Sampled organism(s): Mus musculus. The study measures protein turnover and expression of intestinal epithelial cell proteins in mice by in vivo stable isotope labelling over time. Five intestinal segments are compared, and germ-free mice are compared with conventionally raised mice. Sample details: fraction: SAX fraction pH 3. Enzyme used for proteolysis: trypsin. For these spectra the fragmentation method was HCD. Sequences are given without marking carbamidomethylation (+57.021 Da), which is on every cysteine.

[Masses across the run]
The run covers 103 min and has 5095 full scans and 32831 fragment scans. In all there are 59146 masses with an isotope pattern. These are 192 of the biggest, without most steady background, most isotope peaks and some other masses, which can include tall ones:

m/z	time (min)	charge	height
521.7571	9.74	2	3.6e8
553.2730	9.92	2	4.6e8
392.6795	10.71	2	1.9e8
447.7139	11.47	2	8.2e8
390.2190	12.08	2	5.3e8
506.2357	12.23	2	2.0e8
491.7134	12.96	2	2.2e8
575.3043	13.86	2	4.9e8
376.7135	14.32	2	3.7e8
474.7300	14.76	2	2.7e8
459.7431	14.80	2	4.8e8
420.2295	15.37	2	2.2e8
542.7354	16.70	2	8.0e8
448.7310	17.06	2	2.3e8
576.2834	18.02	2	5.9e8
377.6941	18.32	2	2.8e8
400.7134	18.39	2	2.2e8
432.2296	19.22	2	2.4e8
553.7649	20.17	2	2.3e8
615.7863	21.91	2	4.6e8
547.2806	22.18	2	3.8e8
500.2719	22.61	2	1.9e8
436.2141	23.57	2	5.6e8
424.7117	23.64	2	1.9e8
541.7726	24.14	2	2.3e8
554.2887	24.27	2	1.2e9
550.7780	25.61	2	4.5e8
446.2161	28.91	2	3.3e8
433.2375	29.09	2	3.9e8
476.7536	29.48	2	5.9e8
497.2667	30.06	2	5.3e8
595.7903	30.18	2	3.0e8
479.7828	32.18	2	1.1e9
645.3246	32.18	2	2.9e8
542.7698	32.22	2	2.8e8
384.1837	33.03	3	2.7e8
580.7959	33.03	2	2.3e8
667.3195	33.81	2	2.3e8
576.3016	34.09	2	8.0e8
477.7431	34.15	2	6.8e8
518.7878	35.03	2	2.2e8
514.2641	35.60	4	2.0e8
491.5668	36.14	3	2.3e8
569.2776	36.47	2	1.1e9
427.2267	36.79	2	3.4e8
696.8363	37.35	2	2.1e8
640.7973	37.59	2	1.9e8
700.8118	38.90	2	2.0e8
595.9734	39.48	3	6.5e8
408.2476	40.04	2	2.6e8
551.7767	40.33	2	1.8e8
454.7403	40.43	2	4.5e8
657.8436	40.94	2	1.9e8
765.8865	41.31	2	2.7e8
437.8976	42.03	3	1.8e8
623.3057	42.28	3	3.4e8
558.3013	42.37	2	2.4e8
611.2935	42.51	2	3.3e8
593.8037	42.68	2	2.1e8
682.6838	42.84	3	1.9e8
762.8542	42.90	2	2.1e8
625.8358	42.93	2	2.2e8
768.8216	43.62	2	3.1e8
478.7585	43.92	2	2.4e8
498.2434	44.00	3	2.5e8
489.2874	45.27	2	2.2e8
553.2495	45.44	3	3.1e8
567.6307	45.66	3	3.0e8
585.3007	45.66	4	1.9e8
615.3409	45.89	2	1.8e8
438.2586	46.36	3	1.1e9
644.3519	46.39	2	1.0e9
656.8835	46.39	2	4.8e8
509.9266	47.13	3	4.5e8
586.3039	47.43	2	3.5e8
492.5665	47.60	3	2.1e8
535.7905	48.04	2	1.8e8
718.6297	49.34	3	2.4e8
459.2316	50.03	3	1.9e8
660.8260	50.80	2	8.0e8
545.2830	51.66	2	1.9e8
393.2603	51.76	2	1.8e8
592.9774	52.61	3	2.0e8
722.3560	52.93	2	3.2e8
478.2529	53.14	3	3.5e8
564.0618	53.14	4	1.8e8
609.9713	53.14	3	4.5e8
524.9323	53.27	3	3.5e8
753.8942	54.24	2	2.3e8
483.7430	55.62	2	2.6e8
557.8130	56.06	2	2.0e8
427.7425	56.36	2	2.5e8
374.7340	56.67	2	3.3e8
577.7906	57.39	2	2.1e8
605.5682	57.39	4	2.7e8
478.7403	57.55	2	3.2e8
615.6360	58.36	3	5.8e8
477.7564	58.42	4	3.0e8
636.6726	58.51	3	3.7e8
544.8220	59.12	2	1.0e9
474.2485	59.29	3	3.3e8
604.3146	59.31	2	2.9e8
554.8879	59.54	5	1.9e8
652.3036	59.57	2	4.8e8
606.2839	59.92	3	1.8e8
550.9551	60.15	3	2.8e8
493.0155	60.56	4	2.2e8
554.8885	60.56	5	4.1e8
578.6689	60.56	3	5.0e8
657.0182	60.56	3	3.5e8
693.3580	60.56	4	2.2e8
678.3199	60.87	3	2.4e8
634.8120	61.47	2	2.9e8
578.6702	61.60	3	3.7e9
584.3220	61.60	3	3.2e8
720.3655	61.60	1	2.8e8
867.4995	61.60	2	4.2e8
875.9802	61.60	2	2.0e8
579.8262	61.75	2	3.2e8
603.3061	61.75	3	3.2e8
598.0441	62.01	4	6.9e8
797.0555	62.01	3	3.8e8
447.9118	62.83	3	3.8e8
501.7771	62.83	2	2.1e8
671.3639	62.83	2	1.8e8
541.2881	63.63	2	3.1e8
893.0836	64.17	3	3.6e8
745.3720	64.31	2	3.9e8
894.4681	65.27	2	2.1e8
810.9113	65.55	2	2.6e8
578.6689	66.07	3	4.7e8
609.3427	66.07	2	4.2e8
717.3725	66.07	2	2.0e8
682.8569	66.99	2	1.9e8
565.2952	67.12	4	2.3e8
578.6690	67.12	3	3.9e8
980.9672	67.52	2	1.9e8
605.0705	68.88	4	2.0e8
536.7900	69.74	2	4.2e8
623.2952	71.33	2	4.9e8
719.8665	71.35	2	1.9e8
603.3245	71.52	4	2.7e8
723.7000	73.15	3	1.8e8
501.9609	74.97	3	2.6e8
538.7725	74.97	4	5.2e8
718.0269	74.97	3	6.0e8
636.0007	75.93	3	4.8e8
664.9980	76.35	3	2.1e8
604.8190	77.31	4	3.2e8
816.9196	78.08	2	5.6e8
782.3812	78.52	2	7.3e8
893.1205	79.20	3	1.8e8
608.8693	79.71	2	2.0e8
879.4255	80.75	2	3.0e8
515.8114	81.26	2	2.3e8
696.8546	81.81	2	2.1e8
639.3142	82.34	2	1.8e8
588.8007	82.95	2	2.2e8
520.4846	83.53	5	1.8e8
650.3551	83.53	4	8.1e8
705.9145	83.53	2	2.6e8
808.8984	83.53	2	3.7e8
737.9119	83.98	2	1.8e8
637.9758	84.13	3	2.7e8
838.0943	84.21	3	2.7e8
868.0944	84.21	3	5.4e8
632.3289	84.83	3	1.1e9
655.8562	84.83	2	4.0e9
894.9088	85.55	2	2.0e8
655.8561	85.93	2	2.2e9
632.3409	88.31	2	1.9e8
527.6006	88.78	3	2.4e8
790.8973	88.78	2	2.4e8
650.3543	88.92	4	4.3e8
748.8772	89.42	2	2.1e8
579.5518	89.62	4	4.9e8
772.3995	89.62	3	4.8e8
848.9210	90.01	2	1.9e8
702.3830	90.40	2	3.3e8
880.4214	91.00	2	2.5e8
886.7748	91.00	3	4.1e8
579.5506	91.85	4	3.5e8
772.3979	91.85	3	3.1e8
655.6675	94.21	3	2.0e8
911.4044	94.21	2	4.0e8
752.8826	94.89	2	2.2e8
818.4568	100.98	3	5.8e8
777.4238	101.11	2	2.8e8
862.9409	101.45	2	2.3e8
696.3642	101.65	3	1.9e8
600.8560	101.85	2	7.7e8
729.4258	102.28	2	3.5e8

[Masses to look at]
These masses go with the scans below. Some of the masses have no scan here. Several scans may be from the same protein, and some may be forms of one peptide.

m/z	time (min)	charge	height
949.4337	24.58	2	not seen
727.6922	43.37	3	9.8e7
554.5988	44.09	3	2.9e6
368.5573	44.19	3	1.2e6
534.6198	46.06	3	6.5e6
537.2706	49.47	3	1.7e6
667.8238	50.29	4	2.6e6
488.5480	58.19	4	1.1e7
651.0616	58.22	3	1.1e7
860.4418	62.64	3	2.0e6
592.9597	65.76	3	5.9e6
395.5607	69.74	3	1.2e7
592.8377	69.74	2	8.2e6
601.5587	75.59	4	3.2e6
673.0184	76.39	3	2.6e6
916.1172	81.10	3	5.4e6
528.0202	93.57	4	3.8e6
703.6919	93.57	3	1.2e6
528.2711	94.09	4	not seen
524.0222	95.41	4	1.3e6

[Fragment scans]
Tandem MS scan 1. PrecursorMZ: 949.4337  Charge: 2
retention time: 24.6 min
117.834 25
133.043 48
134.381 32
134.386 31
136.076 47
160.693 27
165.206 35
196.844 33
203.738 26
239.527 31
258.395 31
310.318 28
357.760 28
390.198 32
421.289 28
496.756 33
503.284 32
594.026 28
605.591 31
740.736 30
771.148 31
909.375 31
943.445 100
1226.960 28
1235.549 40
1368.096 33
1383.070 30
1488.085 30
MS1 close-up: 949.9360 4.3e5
Match: EASRSSPVEYECINEK, 0.90
Source protein: Copine-3 (Cpne3, Q8BT60)
Fragment assignments: b9 = 943.445, imm(C(cam)) = 133.043, imm(Y) = 136.076, b11 = 1235.549, y4 = 503.284, y3 = 390.198

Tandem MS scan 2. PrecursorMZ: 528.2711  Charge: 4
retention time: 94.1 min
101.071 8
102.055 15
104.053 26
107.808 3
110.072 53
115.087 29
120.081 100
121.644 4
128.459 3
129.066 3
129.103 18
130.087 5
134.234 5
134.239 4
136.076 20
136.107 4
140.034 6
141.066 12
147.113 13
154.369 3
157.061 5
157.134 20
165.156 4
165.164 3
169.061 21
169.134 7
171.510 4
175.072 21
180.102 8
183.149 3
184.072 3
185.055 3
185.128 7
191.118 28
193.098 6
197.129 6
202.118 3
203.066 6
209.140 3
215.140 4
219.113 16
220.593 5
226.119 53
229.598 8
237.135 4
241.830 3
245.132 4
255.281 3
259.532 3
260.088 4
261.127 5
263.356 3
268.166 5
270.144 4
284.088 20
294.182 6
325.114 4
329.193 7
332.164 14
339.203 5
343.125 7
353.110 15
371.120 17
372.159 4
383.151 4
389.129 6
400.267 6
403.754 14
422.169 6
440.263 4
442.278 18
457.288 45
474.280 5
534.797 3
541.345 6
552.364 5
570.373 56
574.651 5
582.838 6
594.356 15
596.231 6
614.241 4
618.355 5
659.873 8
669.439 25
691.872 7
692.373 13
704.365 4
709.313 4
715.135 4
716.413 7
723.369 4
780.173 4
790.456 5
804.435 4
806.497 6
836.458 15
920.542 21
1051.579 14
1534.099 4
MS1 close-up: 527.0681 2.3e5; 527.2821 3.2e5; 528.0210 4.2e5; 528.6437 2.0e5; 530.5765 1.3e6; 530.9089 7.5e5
Match: EGDSPQLM(+15.99)AIMNHVLGPRK at M+1, 0.99
Source protein: Villin-1 (Vil1, Q62468)
Fragment assignments: y5 = 570.373, imm(H) = 110.072, y4 = 457.288, imm(M) = 104.053, y6 = 669.439, b2-H2O = 169.061, y8 = 920.542, b3-H2O = 284.088, y1-H2O = 129.103, b4-H2O = 371.120, a1 = 102.055, y9 = 1051.579, y7 2+ = 403.754, int. LM(+15.99)A = 332.164, y12 2+ iso1 = 692.373, y1 = 147.113, y12-CH4SO 2+ = 659.873, imm(Q) = 101.071, y12 2+ = 691.872, b6-H2O = 596.231, y10 2+ = 582.838, y3 = 400.267, b4 = 389.129, y7 = 806.497, y1-NH3 = 130.087, y11 2+ = 618.355, int. LGP = 268.166, int. PQL = 339.203, int. MNH = 383.151, b7-H2O = 709.313, int. GDS = 260.088, b6 = 614.241, y4-NH3 = 440.263

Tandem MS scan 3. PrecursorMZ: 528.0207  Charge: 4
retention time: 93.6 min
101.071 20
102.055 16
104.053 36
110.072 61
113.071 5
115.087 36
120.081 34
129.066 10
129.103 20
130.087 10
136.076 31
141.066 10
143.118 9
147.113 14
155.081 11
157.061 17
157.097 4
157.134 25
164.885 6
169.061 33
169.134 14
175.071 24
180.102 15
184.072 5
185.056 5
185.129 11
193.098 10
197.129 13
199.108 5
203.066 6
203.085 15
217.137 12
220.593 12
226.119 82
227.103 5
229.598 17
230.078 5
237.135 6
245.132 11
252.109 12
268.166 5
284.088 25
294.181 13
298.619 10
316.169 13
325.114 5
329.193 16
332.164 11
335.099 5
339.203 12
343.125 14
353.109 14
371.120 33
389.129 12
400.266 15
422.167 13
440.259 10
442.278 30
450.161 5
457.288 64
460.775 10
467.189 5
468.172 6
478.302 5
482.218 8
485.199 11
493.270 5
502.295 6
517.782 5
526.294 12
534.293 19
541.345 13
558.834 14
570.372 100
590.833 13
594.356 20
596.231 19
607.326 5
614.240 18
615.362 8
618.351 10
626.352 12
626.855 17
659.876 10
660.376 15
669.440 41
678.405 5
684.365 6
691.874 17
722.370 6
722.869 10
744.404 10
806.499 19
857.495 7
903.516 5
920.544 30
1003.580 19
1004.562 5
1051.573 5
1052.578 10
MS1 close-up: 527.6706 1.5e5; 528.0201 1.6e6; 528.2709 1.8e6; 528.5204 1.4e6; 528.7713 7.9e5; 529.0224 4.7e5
Match: EGDSPQLMAIM(+15.99)NHVLGPRK, 0.90; alternatively EGDSPQLM(+15.99)AIMNHVLGPRK, 0.05
These differ only in where the modification sits.
Source protein: Villin-1 (Vil1, Q62468)
Fragment assignments for the leading candidate: y5 = 570.372, int. PQ = 226.119, y4 = 457.288, imm(H) = 110.072, y6 = 669.440, imm(M) = 104.053, b4-H2O = 371.120, b2-H2O = 169.061, y8 = 920.544, int. AI-CO = 157.134, b3-H2O = 284.088, int. DS-CO = 175.071, imm(Q) = 101.071, y1-H2O = 129.103, y11-CH4SO 2+ = 594.356, b6-H2O = 596.231, y9 2+ = 534.293, y9-CH4SO = 1003.580, y7 = 806.499, b6 = 614.240, y12 2+ = 691.874, y11 2+ iso1 = 626.855, a1 = 102.055, int. MA = 203.085, y12-CH4SO 2+ iso1 = 660.376, y3 = 400.266, y10-CH4SO 2+ = 558.834, y1 = 147.113, y10 2+ = 590.833, int. LMA = 316.169, int. NH = 252.109, int. LM-CO = 217.137, b4 = 389.129, int. PQL = 339.203, y11 2+ = 626.352, int. LM = 245.132, int. AIM(+15.99) = 332.164, int. GP = 155.081, int. AI = 185.129, y12-CH4SO 2+ = 659.876, y4-NH3 = 440.259, y1-NH3 = 130.087, y8 2+ = 460.775, int. DS = 203.066, y9-CH4SO 2+ = 502.295, int. HV = 237.135, b5-H2O = 468.172, y8-NH3 = 903.516, int. DS-H2O = 185.056, int. LGP = 268.166

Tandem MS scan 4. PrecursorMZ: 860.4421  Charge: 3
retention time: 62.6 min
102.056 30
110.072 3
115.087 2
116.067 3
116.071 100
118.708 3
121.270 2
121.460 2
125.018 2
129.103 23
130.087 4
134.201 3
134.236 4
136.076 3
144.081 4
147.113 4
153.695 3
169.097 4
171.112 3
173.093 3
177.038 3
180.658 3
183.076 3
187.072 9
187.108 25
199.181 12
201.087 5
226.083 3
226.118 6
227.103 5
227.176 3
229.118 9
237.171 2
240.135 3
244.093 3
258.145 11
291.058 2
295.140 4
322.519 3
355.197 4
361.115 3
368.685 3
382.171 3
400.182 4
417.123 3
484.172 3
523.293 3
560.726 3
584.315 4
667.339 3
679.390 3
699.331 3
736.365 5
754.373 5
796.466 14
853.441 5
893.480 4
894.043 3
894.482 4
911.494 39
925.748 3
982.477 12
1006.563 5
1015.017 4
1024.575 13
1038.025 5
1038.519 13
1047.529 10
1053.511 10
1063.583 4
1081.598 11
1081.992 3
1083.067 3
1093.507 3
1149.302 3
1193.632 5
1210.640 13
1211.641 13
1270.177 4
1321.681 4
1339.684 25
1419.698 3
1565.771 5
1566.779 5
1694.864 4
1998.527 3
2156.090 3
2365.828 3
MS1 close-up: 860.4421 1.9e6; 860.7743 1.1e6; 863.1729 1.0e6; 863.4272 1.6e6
Match: ENAIRIVDLGEEPEKPAGSSVEAAP at M+1, 0.99
Source protein: Tripartite motif-containing protein 16 (Trim16, Q99PP9)
Fragment assignments: y1 = 116.071, b8 = 911.494, a1 = 102.056, y2 = 187.108, b12 = 1339.684, b7 = 796.466, b11 iso1 = 1211.641, b11 = 1210.640, b9 = 1024.575, b20-NH3 2+ = 1038.519, b10 = 1081.598, y3 = 258.145, int. GE = 187.072, int. DL = 229.118, int. PAG = 226.118, int. EP = 227.103, b20-H2O 2+ = 1038.025, b14 iso1 = 1566.779, int. EA = 201.087, b14 = 1565.771, b9-H2O = 1006.563, int. PEK = 355.197, b10-H2O = 1063.583, b5 = 584.315, b8-H2O iso1 = 894.482, b8-H2O = 893.480, y2-H2O = 169.097, b12-H2O = 1321.681, int. PAGSS = 400.182, y8-H2O = 699.331, b6-H2O = 679.390, b13-NH3 = 1419.698, b2 = 244.093, int. EA-CO = 173.093, b2-H2O = 226.083, int. EA-H2O = 183.076, int. LG = 171.112, y3-H2O = 240.135

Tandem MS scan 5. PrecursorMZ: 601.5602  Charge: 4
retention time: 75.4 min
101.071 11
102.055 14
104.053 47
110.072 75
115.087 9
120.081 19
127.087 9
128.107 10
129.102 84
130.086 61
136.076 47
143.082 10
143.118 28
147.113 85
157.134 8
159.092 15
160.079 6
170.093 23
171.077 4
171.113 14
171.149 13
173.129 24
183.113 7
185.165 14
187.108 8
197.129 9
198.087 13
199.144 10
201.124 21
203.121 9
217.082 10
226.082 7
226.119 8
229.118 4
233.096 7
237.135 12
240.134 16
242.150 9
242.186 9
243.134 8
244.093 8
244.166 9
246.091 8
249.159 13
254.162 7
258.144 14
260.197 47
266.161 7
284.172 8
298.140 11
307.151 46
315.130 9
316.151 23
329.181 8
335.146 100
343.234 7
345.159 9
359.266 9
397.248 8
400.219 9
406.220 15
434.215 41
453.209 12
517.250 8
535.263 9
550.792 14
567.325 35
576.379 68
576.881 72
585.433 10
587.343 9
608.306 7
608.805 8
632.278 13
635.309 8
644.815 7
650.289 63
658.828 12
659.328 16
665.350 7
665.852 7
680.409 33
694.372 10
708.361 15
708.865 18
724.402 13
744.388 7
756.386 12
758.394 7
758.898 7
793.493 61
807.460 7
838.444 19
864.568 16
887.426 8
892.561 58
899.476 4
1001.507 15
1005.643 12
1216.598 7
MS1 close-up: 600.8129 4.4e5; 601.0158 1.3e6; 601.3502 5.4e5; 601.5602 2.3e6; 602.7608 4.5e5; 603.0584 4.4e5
Match: LSGIAAENMVVTDVYNHRFHK at M+2, 0.99
Source protein: Ubiquitin carboxyl-terminal hydrolase 4 (Usp4, P35123)
Fragment assignments: y1 = 147.113, y1-H2O = 129.102, imm(H) = 110.072, y1-NH3 = 130.086, imm(Y) = 136.076, imm(M) = 104.053, a2 = 173.129, int. VTD = 316.151, b2 = 201.124, y6 = 838.444, imm(F) = 120.081, y11 2+ iso1 = 708.865, b3-H2O = 240.134, y10 2+ iso1 = 659.328, y7 = 1001.507, y11 2+ = 708.361, b3 = 258.144, y8 2+ = 550.792, imm(E) = 102.055, y5 = 724.402, b8 = 756.386, y10 2+ = 658.828, int. VTD-H2O = 298.140, int. NMV = 345.159, y4 = 587.343, int. AEN = 315.130, int. GIA = 242.150, int. SGIA = 329.181, y2 = 284.172, y9 2+ iso1 = 608.805, b9 = 887.426, y2-H2O = 266.161, b2-H2O = 183.113, y9 2+ = 608.306

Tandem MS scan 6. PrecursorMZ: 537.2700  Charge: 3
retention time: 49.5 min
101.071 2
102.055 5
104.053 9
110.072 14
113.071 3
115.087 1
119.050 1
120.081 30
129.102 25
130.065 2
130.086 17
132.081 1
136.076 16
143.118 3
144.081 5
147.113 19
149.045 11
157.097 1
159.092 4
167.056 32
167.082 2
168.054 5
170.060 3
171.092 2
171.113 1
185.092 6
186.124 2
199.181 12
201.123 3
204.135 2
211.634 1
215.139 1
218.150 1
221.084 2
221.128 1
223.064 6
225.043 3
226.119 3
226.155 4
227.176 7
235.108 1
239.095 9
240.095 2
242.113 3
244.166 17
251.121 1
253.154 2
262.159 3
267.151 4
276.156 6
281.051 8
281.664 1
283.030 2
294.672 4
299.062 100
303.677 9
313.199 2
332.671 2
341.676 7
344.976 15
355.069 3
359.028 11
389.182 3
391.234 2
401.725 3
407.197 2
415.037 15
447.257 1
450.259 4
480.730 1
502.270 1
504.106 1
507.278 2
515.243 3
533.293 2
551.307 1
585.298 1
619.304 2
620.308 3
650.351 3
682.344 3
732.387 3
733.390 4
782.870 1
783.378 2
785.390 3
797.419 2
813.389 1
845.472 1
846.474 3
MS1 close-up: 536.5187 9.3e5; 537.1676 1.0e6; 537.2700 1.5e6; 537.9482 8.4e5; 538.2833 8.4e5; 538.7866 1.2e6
Match: GVRHTMMFSATFPK, 0.99
Source protein: ATP-dependent RNA helicase DDX3X (Ddx3x, Q62167) (or a close relative)
Fragment assignments: imm(F) = 120.081, a2 = 129.102, y1 = 147.113, y2 = 244.166, y1-NH3 = 130.086, imm(H) = 110.072, imm(M) = 104.053, b6 2+ = 341.676, b5 2+ = 276.156, y2-H2O = 226.155, b5-H2O 2+ = 267.151, b4 = 450.259, y6 = 650.351, b9-H2O 2+ = 515.243, b6 = 682.344, a7 = 785.390, b7 2+ = 407.197, y7 = 797.419, y3 = 391.234, b5-H2O = 533.293, b3 = 313.199, b6-H2O 2+ = 332.671, b7 = 813.389, b2 = 157.097, b8 2+ = 480.730, b5 = 551.307

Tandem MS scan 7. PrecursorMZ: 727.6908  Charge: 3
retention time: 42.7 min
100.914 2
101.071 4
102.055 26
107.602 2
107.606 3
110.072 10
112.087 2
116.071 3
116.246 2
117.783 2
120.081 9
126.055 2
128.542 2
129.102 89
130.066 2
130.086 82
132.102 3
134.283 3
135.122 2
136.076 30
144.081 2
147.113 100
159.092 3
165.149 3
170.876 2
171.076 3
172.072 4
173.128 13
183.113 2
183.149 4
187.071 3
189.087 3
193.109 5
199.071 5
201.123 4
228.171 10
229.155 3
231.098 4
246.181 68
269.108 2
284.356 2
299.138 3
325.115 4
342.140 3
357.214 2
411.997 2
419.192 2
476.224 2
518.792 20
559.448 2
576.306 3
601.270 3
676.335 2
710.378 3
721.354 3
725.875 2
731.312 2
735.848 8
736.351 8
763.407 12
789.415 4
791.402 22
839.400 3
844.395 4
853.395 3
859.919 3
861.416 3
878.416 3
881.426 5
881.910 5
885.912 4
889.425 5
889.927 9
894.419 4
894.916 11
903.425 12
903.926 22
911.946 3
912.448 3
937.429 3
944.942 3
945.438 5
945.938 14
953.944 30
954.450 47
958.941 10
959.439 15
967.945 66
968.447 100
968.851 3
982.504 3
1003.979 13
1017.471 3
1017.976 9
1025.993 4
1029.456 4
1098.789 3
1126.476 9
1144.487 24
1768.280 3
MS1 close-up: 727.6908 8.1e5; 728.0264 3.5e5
Match: no confident match

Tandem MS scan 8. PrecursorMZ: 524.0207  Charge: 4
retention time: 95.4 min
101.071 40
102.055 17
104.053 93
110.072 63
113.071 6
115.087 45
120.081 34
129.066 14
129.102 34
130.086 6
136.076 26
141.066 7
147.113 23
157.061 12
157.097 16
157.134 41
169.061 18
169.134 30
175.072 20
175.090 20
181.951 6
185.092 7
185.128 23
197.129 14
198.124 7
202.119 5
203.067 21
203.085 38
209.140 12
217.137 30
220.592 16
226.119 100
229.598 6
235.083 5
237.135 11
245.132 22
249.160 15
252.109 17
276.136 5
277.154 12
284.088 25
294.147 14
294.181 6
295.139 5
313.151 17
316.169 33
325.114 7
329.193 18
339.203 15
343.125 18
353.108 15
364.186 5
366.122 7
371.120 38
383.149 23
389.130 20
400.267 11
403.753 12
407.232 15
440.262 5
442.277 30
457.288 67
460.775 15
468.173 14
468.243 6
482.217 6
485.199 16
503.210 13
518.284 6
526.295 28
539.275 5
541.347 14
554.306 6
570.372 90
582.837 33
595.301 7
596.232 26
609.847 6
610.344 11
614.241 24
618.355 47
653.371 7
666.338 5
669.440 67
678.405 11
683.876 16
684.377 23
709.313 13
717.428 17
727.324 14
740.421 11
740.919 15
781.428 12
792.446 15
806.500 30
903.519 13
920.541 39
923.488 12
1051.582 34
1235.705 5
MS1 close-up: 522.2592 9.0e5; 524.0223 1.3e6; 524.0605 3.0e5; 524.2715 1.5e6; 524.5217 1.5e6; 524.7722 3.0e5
Relative to scan 3, the neutral mass is about 16.00 Da lighter. Shared peaks include scan 3's y1, y3, y4, y5, y6, y7, y8 and y8 2+. Shifted by that mass, divided by the ion's charge: that scan's y9 2+ to 526.295, y10 2+ to 582.837, y11 2+ to 618.355, y12 2+ to 683.876.
Match: EGDSPQLMAIMNHVLGPRK, 0.99
Source protein: Villin-1 (Vil1, Q62468)
Fragment assignments: int. PQ = 226.119, imm(M) = 104.053, y5 = 570.372, y4 = 457.288, y6 = 669.440, imm(H) = 110.072, y11 2+ = 618.355, int. AI-CO = 157.134, imm(Q) = 101.071, y8 = 920.541, int. MA = 203.085, b4-H2O = 371.120, y9 = 1051.582, y1-H2O = 129.102, y10 2+ = 582.837, int. LMA = 316.169, y7 = 806.500, int. LM-CO = 217.137, y9 2+ = 526.295, b6-H2O = 596.232, b3-H2O = 284.088, b6 = 614.241, y12 2+ iso1 = 684.377, int. MNH = 383.149, y1 = 147.113, int. AI = 185.128, int. LM = 245.132, int. DS = 203.067, b4 = 389.130, int. MA-CO = 175.090, int. DS-CO = 175.072, b2-H2O = 169.061, int. SPQ = 313.151, int. NH = 252.109, a1 = 102.055, y12 2+ = 683.876, int. SP-CO = 157.097, int. PQL = 339.203, y8 2+ = 460.775, y13 2+ iso1 = 740.919, b5-H2O = 468.173, b7 = 727.324, y8-NH3 = 903.519, b7-H2O = 709.313, y7 2+ = 403.753, int. HV-CO = 209.140, y3 = 400.267, int. HV = 237.135, y13 2+ = 740.421, int. PQ-CO = 198.124, int. SP = 185.092, y11-NH3 2+ = 609.847, y1-NH3 = 130.086, int. MNHV = 482.217, y11 = 1235.705, y4-NH3 = 440.262, int. SPQ-H2O = 295.139

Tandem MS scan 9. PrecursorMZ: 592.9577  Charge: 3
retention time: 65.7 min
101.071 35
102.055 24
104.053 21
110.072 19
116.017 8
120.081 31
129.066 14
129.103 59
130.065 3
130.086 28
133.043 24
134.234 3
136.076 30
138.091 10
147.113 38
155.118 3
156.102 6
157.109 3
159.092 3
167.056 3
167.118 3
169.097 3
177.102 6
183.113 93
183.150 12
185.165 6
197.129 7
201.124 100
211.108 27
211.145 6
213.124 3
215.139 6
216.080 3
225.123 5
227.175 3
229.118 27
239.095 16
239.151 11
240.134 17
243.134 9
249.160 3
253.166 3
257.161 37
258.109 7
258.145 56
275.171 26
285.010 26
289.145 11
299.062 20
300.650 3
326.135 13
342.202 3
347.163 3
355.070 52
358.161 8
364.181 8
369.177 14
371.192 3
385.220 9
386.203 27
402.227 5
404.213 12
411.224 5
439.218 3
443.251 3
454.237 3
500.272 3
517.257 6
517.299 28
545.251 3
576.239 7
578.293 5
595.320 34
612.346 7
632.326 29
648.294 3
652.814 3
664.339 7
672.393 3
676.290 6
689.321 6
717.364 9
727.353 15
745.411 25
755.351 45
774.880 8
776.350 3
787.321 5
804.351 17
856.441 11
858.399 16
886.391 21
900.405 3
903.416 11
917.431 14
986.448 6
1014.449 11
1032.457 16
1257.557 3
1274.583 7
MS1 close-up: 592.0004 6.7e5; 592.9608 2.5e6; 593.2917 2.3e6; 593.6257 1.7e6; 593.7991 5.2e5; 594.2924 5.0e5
Match: EVDLRCMQLDLEQK, 0.99
Source protein: Tripartite motif-containing protein 16 (Trim16, Q99PP9)
Fragment assignments: a2 = 201.124, y1-H2O = 129.103, y2-NH3 = 258.145, b6-H2O = 755.351, y1 = 147.113, y2-H2O = 257.161, imm(Q) = 101.071, b5-H2O = 595.320, y5 = 632.326, y1-NH3 = 130.086, y4 = 517.299, b2-H2O = 211.108, b2 = 229.118, y3-H2O = 386.203, y2 = 275.171, y6 = 745.411, a1 = 102.055, imm(C(cam)) = 133.043, imm(M) = 104.053, b7-H2O = 886.391, b8 = 1032.457, b3-H2O = 326.135, y3 = 404.213, y7-NH3 = 856.441, b8-H2O = 1014.449, y2 2+ = 138.091, int. LE = 243.134, int. DLR = 385.220, y11 2+ = 717.364, int. DLE = 358.161, y12 2+ = 774.880, int. EQ = 258.109, int. RCMQ = 576.239, int. LE-CO = 215.139, int. LE-H2O = 225.123, y4-NH3 = 500.272, int. DLRC = 545.251, int. LDL = 342.202, b4-H2O = 439.218, int. LEQ = 371.192

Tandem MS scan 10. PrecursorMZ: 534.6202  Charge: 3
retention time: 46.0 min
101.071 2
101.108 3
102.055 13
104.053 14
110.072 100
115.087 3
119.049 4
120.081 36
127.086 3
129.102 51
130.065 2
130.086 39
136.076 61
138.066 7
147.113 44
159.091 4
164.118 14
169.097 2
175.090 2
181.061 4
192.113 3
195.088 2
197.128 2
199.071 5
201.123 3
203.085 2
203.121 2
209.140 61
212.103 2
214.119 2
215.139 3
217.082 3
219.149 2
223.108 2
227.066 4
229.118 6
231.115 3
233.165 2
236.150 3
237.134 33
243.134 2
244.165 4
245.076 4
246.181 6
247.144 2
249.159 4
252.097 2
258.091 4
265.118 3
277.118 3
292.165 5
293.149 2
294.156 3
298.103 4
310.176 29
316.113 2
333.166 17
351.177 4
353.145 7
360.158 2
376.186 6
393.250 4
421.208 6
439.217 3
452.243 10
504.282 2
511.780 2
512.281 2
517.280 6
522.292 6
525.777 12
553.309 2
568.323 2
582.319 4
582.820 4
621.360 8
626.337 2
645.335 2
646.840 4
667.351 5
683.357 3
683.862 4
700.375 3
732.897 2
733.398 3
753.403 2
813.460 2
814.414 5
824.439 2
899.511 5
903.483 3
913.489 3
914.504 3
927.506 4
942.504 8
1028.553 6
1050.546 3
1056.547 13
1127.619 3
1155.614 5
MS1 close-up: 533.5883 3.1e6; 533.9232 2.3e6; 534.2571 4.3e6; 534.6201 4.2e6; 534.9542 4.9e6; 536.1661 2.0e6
Match: HVNPGRLEFIEYK, 0.99
Source protein: E3 ubiquitin-protein ligase DTX3L (Dtx3l, Q3UIR3)
Fragment assignments: imm(H) = 110.072, imm(Y) = 136.076, a2 = 209.140, y1-H2O = 129.102, y1 = 147.113, y1-NH3 = 130.086, imm(F) = 120.081, b2 = 237.134, y2 = 310.176, b3-H2O = 333.166, imm(E) = 102.055, b9 2+ = 525.777, b8 2+ = 452.243, y3-H2O = 421.208, y2-H2O = 292.165, b10 2+ iso1 = 582.820, y11 2+ iso1 = 683.862, b11 2+ = 646.840, b3 = 351.177, b10 2+ = 582.319, int. PGRLEF = 700.375, y11 2+ = 683.357, b8 = 903.483, imm(K) = 101.108, y12 2+ iso1 = 733.398, int. EF = 277.118, y3 = 439.217, b9 = 1050.546, int. LE-CO = 215.139, y12 2+ = 732.897, y10 2+ = 626.337, int. VN = 214.119, int. LE = 243.134, y2-NH3 = 293.149, int. NP = 212.103, int. PGRLE = 553.309

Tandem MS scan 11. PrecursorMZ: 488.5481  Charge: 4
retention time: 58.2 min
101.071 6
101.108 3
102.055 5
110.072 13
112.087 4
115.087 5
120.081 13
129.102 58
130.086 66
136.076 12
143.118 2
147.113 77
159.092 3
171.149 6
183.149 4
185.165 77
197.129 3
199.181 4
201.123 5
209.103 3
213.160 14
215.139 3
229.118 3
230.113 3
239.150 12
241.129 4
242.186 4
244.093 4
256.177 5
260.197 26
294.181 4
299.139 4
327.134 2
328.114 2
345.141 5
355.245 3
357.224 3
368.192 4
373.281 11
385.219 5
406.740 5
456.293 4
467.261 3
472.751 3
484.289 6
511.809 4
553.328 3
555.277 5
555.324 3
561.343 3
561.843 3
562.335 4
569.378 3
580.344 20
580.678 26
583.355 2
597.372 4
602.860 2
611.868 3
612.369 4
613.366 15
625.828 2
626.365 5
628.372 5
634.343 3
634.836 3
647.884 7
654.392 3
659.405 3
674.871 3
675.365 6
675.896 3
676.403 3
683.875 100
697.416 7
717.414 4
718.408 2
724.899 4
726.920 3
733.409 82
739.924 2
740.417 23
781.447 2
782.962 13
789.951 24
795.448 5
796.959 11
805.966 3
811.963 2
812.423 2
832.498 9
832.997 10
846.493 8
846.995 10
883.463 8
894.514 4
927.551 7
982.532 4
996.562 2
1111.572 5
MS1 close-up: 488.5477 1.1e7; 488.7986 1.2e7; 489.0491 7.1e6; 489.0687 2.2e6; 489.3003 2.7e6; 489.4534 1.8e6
Match: LVVREVATRPLTQDLLK, 0.99
Source protein: Villin-1 (Vil1, Q62468)
Fragment assignments: y1 = 147.113, a2 = 185.165, y1-NH3 = 130.086, y1-H2O = 129.102, y2 = 260.197, y15 3+ iso1 = 580.678, b14 2+ = 789.951, y15 3+ = 580.344, y16 3+ = 613.366, b2 = 213.160, y3 = 373.281, b15 2+ iso1 = 846.995, b15 2+ = 846.493, y8 = 927.551, precursor-NH3 4+ = 484.289, imm(Q) = 101.071, int. EV-CO = 201.123, int. PLTQD = 555.277, y11 2+ = 628.372, int. TQD = 345.141, int. VR = 256.177, int. VRE = 385.219, imm(E) = 102.055, int. QD = 244.093, imm(R-NH3) = 112.087, b5 = 597.372, y2-H2O = 242.186, b16-NH3 2+ = 894.514, y6 = 717.414, int. VVR = 355.245, int. EV = 229.118, a5 = 569.378, int. LT-H2O = 197.129, int. TQ = 230.113, b10 2+ iso1 = 561.843, int. LT = 215.139, b12-H2O 2+ = 659.405, imm(K) = 101.108, b10 2+ = 561.343, y14-NH3 2+ = 811.963

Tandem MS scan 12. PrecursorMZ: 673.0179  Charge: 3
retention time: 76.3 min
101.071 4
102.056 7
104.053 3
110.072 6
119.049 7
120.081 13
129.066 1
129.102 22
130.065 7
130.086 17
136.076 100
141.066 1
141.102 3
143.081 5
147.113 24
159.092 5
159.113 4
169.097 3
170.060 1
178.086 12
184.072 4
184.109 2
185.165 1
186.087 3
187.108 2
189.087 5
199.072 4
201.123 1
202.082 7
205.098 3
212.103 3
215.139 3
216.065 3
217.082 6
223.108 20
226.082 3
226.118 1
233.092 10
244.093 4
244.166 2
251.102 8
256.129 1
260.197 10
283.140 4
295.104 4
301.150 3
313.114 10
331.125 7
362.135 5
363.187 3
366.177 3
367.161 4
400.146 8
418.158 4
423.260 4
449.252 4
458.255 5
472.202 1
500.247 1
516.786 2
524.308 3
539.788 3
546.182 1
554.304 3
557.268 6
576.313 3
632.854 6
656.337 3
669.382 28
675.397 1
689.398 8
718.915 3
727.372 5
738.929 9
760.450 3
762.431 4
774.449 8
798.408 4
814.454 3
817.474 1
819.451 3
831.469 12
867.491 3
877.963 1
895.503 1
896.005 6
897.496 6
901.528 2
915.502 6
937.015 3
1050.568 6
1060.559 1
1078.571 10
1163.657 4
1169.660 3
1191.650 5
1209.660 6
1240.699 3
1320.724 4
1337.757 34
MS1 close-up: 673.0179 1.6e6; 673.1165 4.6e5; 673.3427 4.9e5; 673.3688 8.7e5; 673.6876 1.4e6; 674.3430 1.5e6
Match: YSENSVPATQRFLTYLK, 0.99
Source protein: Gene model 561, (NCBI) (Smim26, Q3V460)
Fragment assignments: imm(Y) = 136.076, y11 = 1337.757, y11 2+ = 669.382, y1 = 147.113, y1-H2O = 129.102, a2 = 223.108, y1-NH3 = 130.086, imm(F) = 120.081, b2-H2O = 233.092, y2 = 260.197, int. SEN-H2O = 313.114, b2 = 251.102, int. NS = 202.082, imm(E) = 102.056, int. SEN = 331.125, int. SE = 217.082, b3-H2O = 362.135, int. SE-CO = 189.087, int. EN = 244.093, int. SE-H2O = 199.072, y3 = 423.260, imm(Q) = 101.071, int. NSV-H2O = 283.140, int. SV-CO = 159.113, y11-NH3 = 1320.724, int. NS-H2O = 184.072, int. SENS = 418.158, y13 2+ = 762.431, y9 = 1169.660, int. PA-CO = 141.102, int. LT = 215.139, y12 2+ = 718.915, y4 = 524.308, int. PA = 169.097, int. NSV = 301.150, int. EN-H2O = 226.082, y14 2+ = 819.451, y10 = 1240.699, int. PATQR = 554.304, int. SV = 187.108

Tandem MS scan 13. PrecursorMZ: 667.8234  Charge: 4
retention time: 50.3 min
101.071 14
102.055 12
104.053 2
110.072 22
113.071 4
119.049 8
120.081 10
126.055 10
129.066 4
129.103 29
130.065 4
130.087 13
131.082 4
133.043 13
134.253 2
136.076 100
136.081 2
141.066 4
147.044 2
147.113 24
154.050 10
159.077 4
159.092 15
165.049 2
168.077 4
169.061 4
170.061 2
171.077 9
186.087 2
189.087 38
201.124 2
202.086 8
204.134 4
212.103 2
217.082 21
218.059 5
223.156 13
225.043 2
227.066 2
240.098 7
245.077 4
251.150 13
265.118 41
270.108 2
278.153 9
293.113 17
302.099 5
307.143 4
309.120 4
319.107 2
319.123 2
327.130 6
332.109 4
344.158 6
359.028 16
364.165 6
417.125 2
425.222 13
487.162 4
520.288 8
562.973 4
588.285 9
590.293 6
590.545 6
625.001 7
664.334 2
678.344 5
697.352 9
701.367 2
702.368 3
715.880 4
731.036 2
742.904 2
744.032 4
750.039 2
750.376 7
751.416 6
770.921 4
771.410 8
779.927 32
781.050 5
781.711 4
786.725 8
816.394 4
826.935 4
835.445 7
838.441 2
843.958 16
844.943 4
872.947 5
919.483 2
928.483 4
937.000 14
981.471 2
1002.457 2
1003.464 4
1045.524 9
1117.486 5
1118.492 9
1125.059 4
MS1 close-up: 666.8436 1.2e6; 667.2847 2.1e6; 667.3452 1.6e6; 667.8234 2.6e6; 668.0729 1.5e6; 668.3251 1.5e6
Match: YEQGTGCWQGPNRSTTVRLLCGK, 0.99
Source protein: Glucosidase 2 subunit beta (Prkcsh, O08795)
Fragment assignments: imm(Y) = 136.076, a2 = 265.118, int. ST = 189.087, y14 2+ = 779.927, y1-H2O = 129.103, y1 = 147.113, b2 = 293.113, y15 2+ = 843.958, imm(W) = 159.092, imm(Q) = 101.071, y16 2+ = 937.000, y1-NH3 = 130.087, imm(C(cam)) = 133.043, int. GPNR = 425.222, imm(E) = 102.055, y18 2+ = 1045.524, int. ST-H2O = 171.077, y18 3+ = 697.352, y14 3+ = 520.288, y14-NH3 2+ = 771.410, y16 3+ = 625.001, y15-NH3 2+ = 835.445, int. QGTG = 344.158, y3 = 364.165, y13 2+ = 751.416, y17 3+ = 678.344, int. GC = 218.059, y15 3+ = 562.973, y2 = 204.134, y16-NH3 2+ = 928.483, int. GT = 159.077, int. GT-CO = 131.082, int. GT-H2O = 141.066, y14-H2O 2+ = 770.921, int. QG = 186.087, y19 3+ = 731.036, y20 3+ = 750.039, y13-NH3 2+ = 742.904, int. TV = 201.124, int. TGC = 319.107, int. PN = 212.103

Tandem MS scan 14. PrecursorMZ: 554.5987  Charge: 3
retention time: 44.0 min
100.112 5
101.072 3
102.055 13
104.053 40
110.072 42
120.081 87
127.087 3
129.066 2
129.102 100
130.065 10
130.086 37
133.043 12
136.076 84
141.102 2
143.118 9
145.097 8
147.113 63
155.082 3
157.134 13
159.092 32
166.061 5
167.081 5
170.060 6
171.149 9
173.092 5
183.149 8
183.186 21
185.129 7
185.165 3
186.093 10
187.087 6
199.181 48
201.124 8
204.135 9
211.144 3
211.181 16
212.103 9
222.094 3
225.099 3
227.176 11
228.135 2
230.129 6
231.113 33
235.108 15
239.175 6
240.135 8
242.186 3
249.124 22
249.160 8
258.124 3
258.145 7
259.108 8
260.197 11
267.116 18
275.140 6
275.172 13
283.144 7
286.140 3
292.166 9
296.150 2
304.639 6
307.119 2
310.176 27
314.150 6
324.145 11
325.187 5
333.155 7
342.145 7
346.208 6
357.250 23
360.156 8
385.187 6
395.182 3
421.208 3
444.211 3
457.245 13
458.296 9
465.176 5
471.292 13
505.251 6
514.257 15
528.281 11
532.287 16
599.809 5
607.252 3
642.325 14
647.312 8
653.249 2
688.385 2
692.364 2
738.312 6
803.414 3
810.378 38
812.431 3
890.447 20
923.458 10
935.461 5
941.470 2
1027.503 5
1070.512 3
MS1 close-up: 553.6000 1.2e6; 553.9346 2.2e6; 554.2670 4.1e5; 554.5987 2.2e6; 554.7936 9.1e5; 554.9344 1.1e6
Match: EFTAWHSDTETPLK, 0.99
Source protein: Tripartite motif-containing protein 16 (Trim16, Q99PP9)
Fragment assignments: y1-H2O = 129.102, imm(F) = 120.081, y1 = 147.113, imm(H) = 110.072, y1-NH3 = 130.086, imm(W) = 159.092, y3 = 357.250, a2 = 249.124, y8 = 890.447, y9 2+ = 514.257, a1 = 102.055, y2 = 260.197, y4 = 458.296, b2-H2O = 259.108, b3-H2O = 360.156, y9-H2O 2+ = 505.251, y9 = 1027.503, y7 = 803.414, int. AWH = 395.182, y2-H2O = 242.186, y6 = 688.385

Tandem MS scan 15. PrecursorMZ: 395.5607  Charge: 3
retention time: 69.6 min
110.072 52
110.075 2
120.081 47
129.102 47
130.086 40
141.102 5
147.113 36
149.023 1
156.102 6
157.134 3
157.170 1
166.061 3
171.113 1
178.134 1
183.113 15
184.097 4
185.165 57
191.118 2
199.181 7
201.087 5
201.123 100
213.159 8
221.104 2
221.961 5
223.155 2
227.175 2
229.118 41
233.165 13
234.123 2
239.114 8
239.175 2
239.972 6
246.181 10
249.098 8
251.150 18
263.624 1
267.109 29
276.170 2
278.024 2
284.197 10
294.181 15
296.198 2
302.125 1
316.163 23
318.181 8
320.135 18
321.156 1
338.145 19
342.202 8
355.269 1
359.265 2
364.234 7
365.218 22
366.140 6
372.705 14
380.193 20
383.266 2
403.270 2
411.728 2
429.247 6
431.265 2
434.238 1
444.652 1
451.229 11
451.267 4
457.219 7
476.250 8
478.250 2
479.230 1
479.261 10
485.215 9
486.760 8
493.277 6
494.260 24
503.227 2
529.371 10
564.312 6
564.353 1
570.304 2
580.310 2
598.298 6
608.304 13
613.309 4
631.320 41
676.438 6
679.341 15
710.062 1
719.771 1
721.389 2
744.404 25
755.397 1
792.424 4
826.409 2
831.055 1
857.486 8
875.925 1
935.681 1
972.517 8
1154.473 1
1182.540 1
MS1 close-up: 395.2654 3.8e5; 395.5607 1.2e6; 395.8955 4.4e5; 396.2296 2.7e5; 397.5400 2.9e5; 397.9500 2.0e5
Match: VLDLLHEAFK, 0.99
Source protein: E3 ubiquitin-protein ligase DTX3L (Dtx3l, Q3UIR3)
Fragment assignments: int. LD-CO = 201.123, a2 = 185.165, imm(H) = 110.072, y1-H2O = 129.102, imm(F) = 120.081, y5 = 631.320, int. LD = 229.118, y1-NH3 = 130.086, y1 = 147.113, int. HE = 267.109, y6 = 744.404, y4 = 494.260, y5 2+ = 316.163, y3 = 365.218, int. LHE = 380.193, int. HEA = 338.145, int. LH = 251.150, int. HEA-H2O = 320.135, y3 2+ = 183.113, y2 = 294.181, y6 2+ = 372.705, int. LHEA = 451.229, int. DLLH = 479.261, int. HEAF = 485.215, y7 = 857.486, int. HE-CO = 239.114, int. LDL = 342.202, y4-H2O = 476.250, b2 = 213.159, y8 2+ = 486.760, int. HE-H2O = 249.098, y8 = 972.517, int. LLH = 364.234, int. LL-CO = 199.181, int. LLHE = 493.277, y7 2+ = 429.247, int. EA = 201.087, y5-H2O = 613.309, int. LL = 227.175, int. LH-CO = 223.155, y8-NH3 2+ = 478.250, y2-H2O = 276.170
Likely also present: LFGLLVK [z=2] - y2 = 246.181, b3 = 318.181, y3 = 359.265, b4 = 431.265, y5 = 529.371, y6 = 676.438

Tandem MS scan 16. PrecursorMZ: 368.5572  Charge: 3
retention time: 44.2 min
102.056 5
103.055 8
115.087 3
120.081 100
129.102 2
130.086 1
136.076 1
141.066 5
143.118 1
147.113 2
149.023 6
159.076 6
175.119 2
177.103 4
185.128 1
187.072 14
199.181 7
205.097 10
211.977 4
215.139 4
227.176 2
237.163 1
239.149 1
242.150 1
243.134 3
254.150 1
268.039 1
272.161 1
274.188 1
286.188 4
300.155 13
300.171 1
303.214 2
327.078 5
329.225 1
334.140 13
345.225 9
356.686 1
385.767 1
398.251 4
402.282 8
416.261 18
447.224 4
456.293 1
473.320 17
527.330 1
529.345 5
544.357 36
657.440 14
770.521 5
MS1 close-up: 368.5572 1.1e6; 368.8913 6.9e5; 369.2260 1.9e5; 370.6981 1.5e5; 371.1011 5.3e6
Match: FGELLAAVRK, 0.99
Source protein: Tripartite motif-containing protein 16 (Trim16, Q99PP9)
Fragment assignments: imm(F) = 120.081, y5 = 544.357, y4 = 473.320, int. GE = 187.072, y6 = 657.440, int. GEL = 300.155, b3 = 334.140, b2 = 205.097, y3 = 402.282, int. LL-CO = 199.181, int. GE-CO = 159.076, y7 = 770.521, imm(E) = 102.056, int. EL-CO = 215.139, y2-NH3 = 286.188, a2 = 177.103, int. AAVR = 398.251, b4 = 447.224, int. EL = 243.134, y1-H2O = 129.102, int. LL = 227.176, y2 = 303.214, y1 = 147.113, y6 2+ = 329.225, y1-NH3 = 130.086, int. AAV = 242.150, y5-NH3 = 527.330, y4-NH3 = 456.293, int. LA = 185.128, y4 2+ = 237.163, y7 2+ = 385.767

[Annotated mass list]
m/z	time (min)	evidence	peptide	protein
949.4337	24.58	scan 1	EASRSSPVEYECINEK	Cpne3
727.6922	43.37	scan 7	no label	-
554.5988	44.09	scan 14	EFTAWHSDTETPLK	Trim16
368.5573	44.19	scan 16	FGELLAAVRK	Trim16
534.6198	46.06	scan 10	HVNPGRLEFIEYK	Dtx3l
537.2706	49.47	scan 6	GVRHTMMFSATFPK	Ddx3x (or a close relative)
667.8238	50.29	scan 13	YEQGTGCWQGPNRSTTVRLLCGK	Prkcsh
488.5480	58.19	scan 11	LVVREVATRPLTQDLLK	Vil1
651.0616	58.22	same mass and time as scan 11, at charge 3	LVVREVATRPLTQDLLK	Vil1
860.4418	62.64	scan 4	ENAIRIVDLGEEPEKPAGSSVEAAP at M+1	Trim16
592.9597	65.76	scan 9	EVDLRCMQLDLEQK	Trim16
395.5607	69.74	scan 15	VLDLLHEAFK	Dtx3l
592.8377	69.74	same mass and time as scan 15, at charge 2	VLDLLHEAFK	Dtx3l
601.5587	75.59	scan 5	LSGIAAENMVVTDVYNHRFHK at M+2	Usp4
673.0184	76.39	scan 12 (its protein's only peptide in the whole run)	YSENSVPATQRFLTYLK	Smim26 (rests on one peptide)
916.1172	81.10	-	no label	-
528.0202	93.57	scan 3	EGDSPQLMAIM(+15.99)NHVLGPRK (site uncertain)	Vil1
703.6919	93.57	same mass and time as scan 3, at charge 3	EGDSPQLMAIM(+15.99)NHVLGPRK (site uncertain)	Vil1
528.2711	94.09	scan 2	EGDSPQLM(+15.99)AIMNHVLGPRK at M+1	Vil1
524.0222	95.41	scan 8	EGDSPQLMAIMNHVLGPRK	Vil1

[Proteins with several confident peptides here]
- Scans 2, 3, 8 and 11: 2 peptides of Villin-1 (Vil1, Q62468). These scans cover residues 216-234 and 265-281 of its 827 residues.
- Scans 4, 9, 14 and 16: 4 peptides of Tripartite motif-containing protein 16 (Trim16, Q99PP9). These scans cover residues 165-178, 211-220, 467-480 and 532-556 of its 556 residues.
- Scans 10 and 15: 2 peptides of E3 ubiquitin-protein ligase DTX3L (Dtx3l, Q3UIR3). These scans cover residues 253-265 and 681-690 of its 748 residues.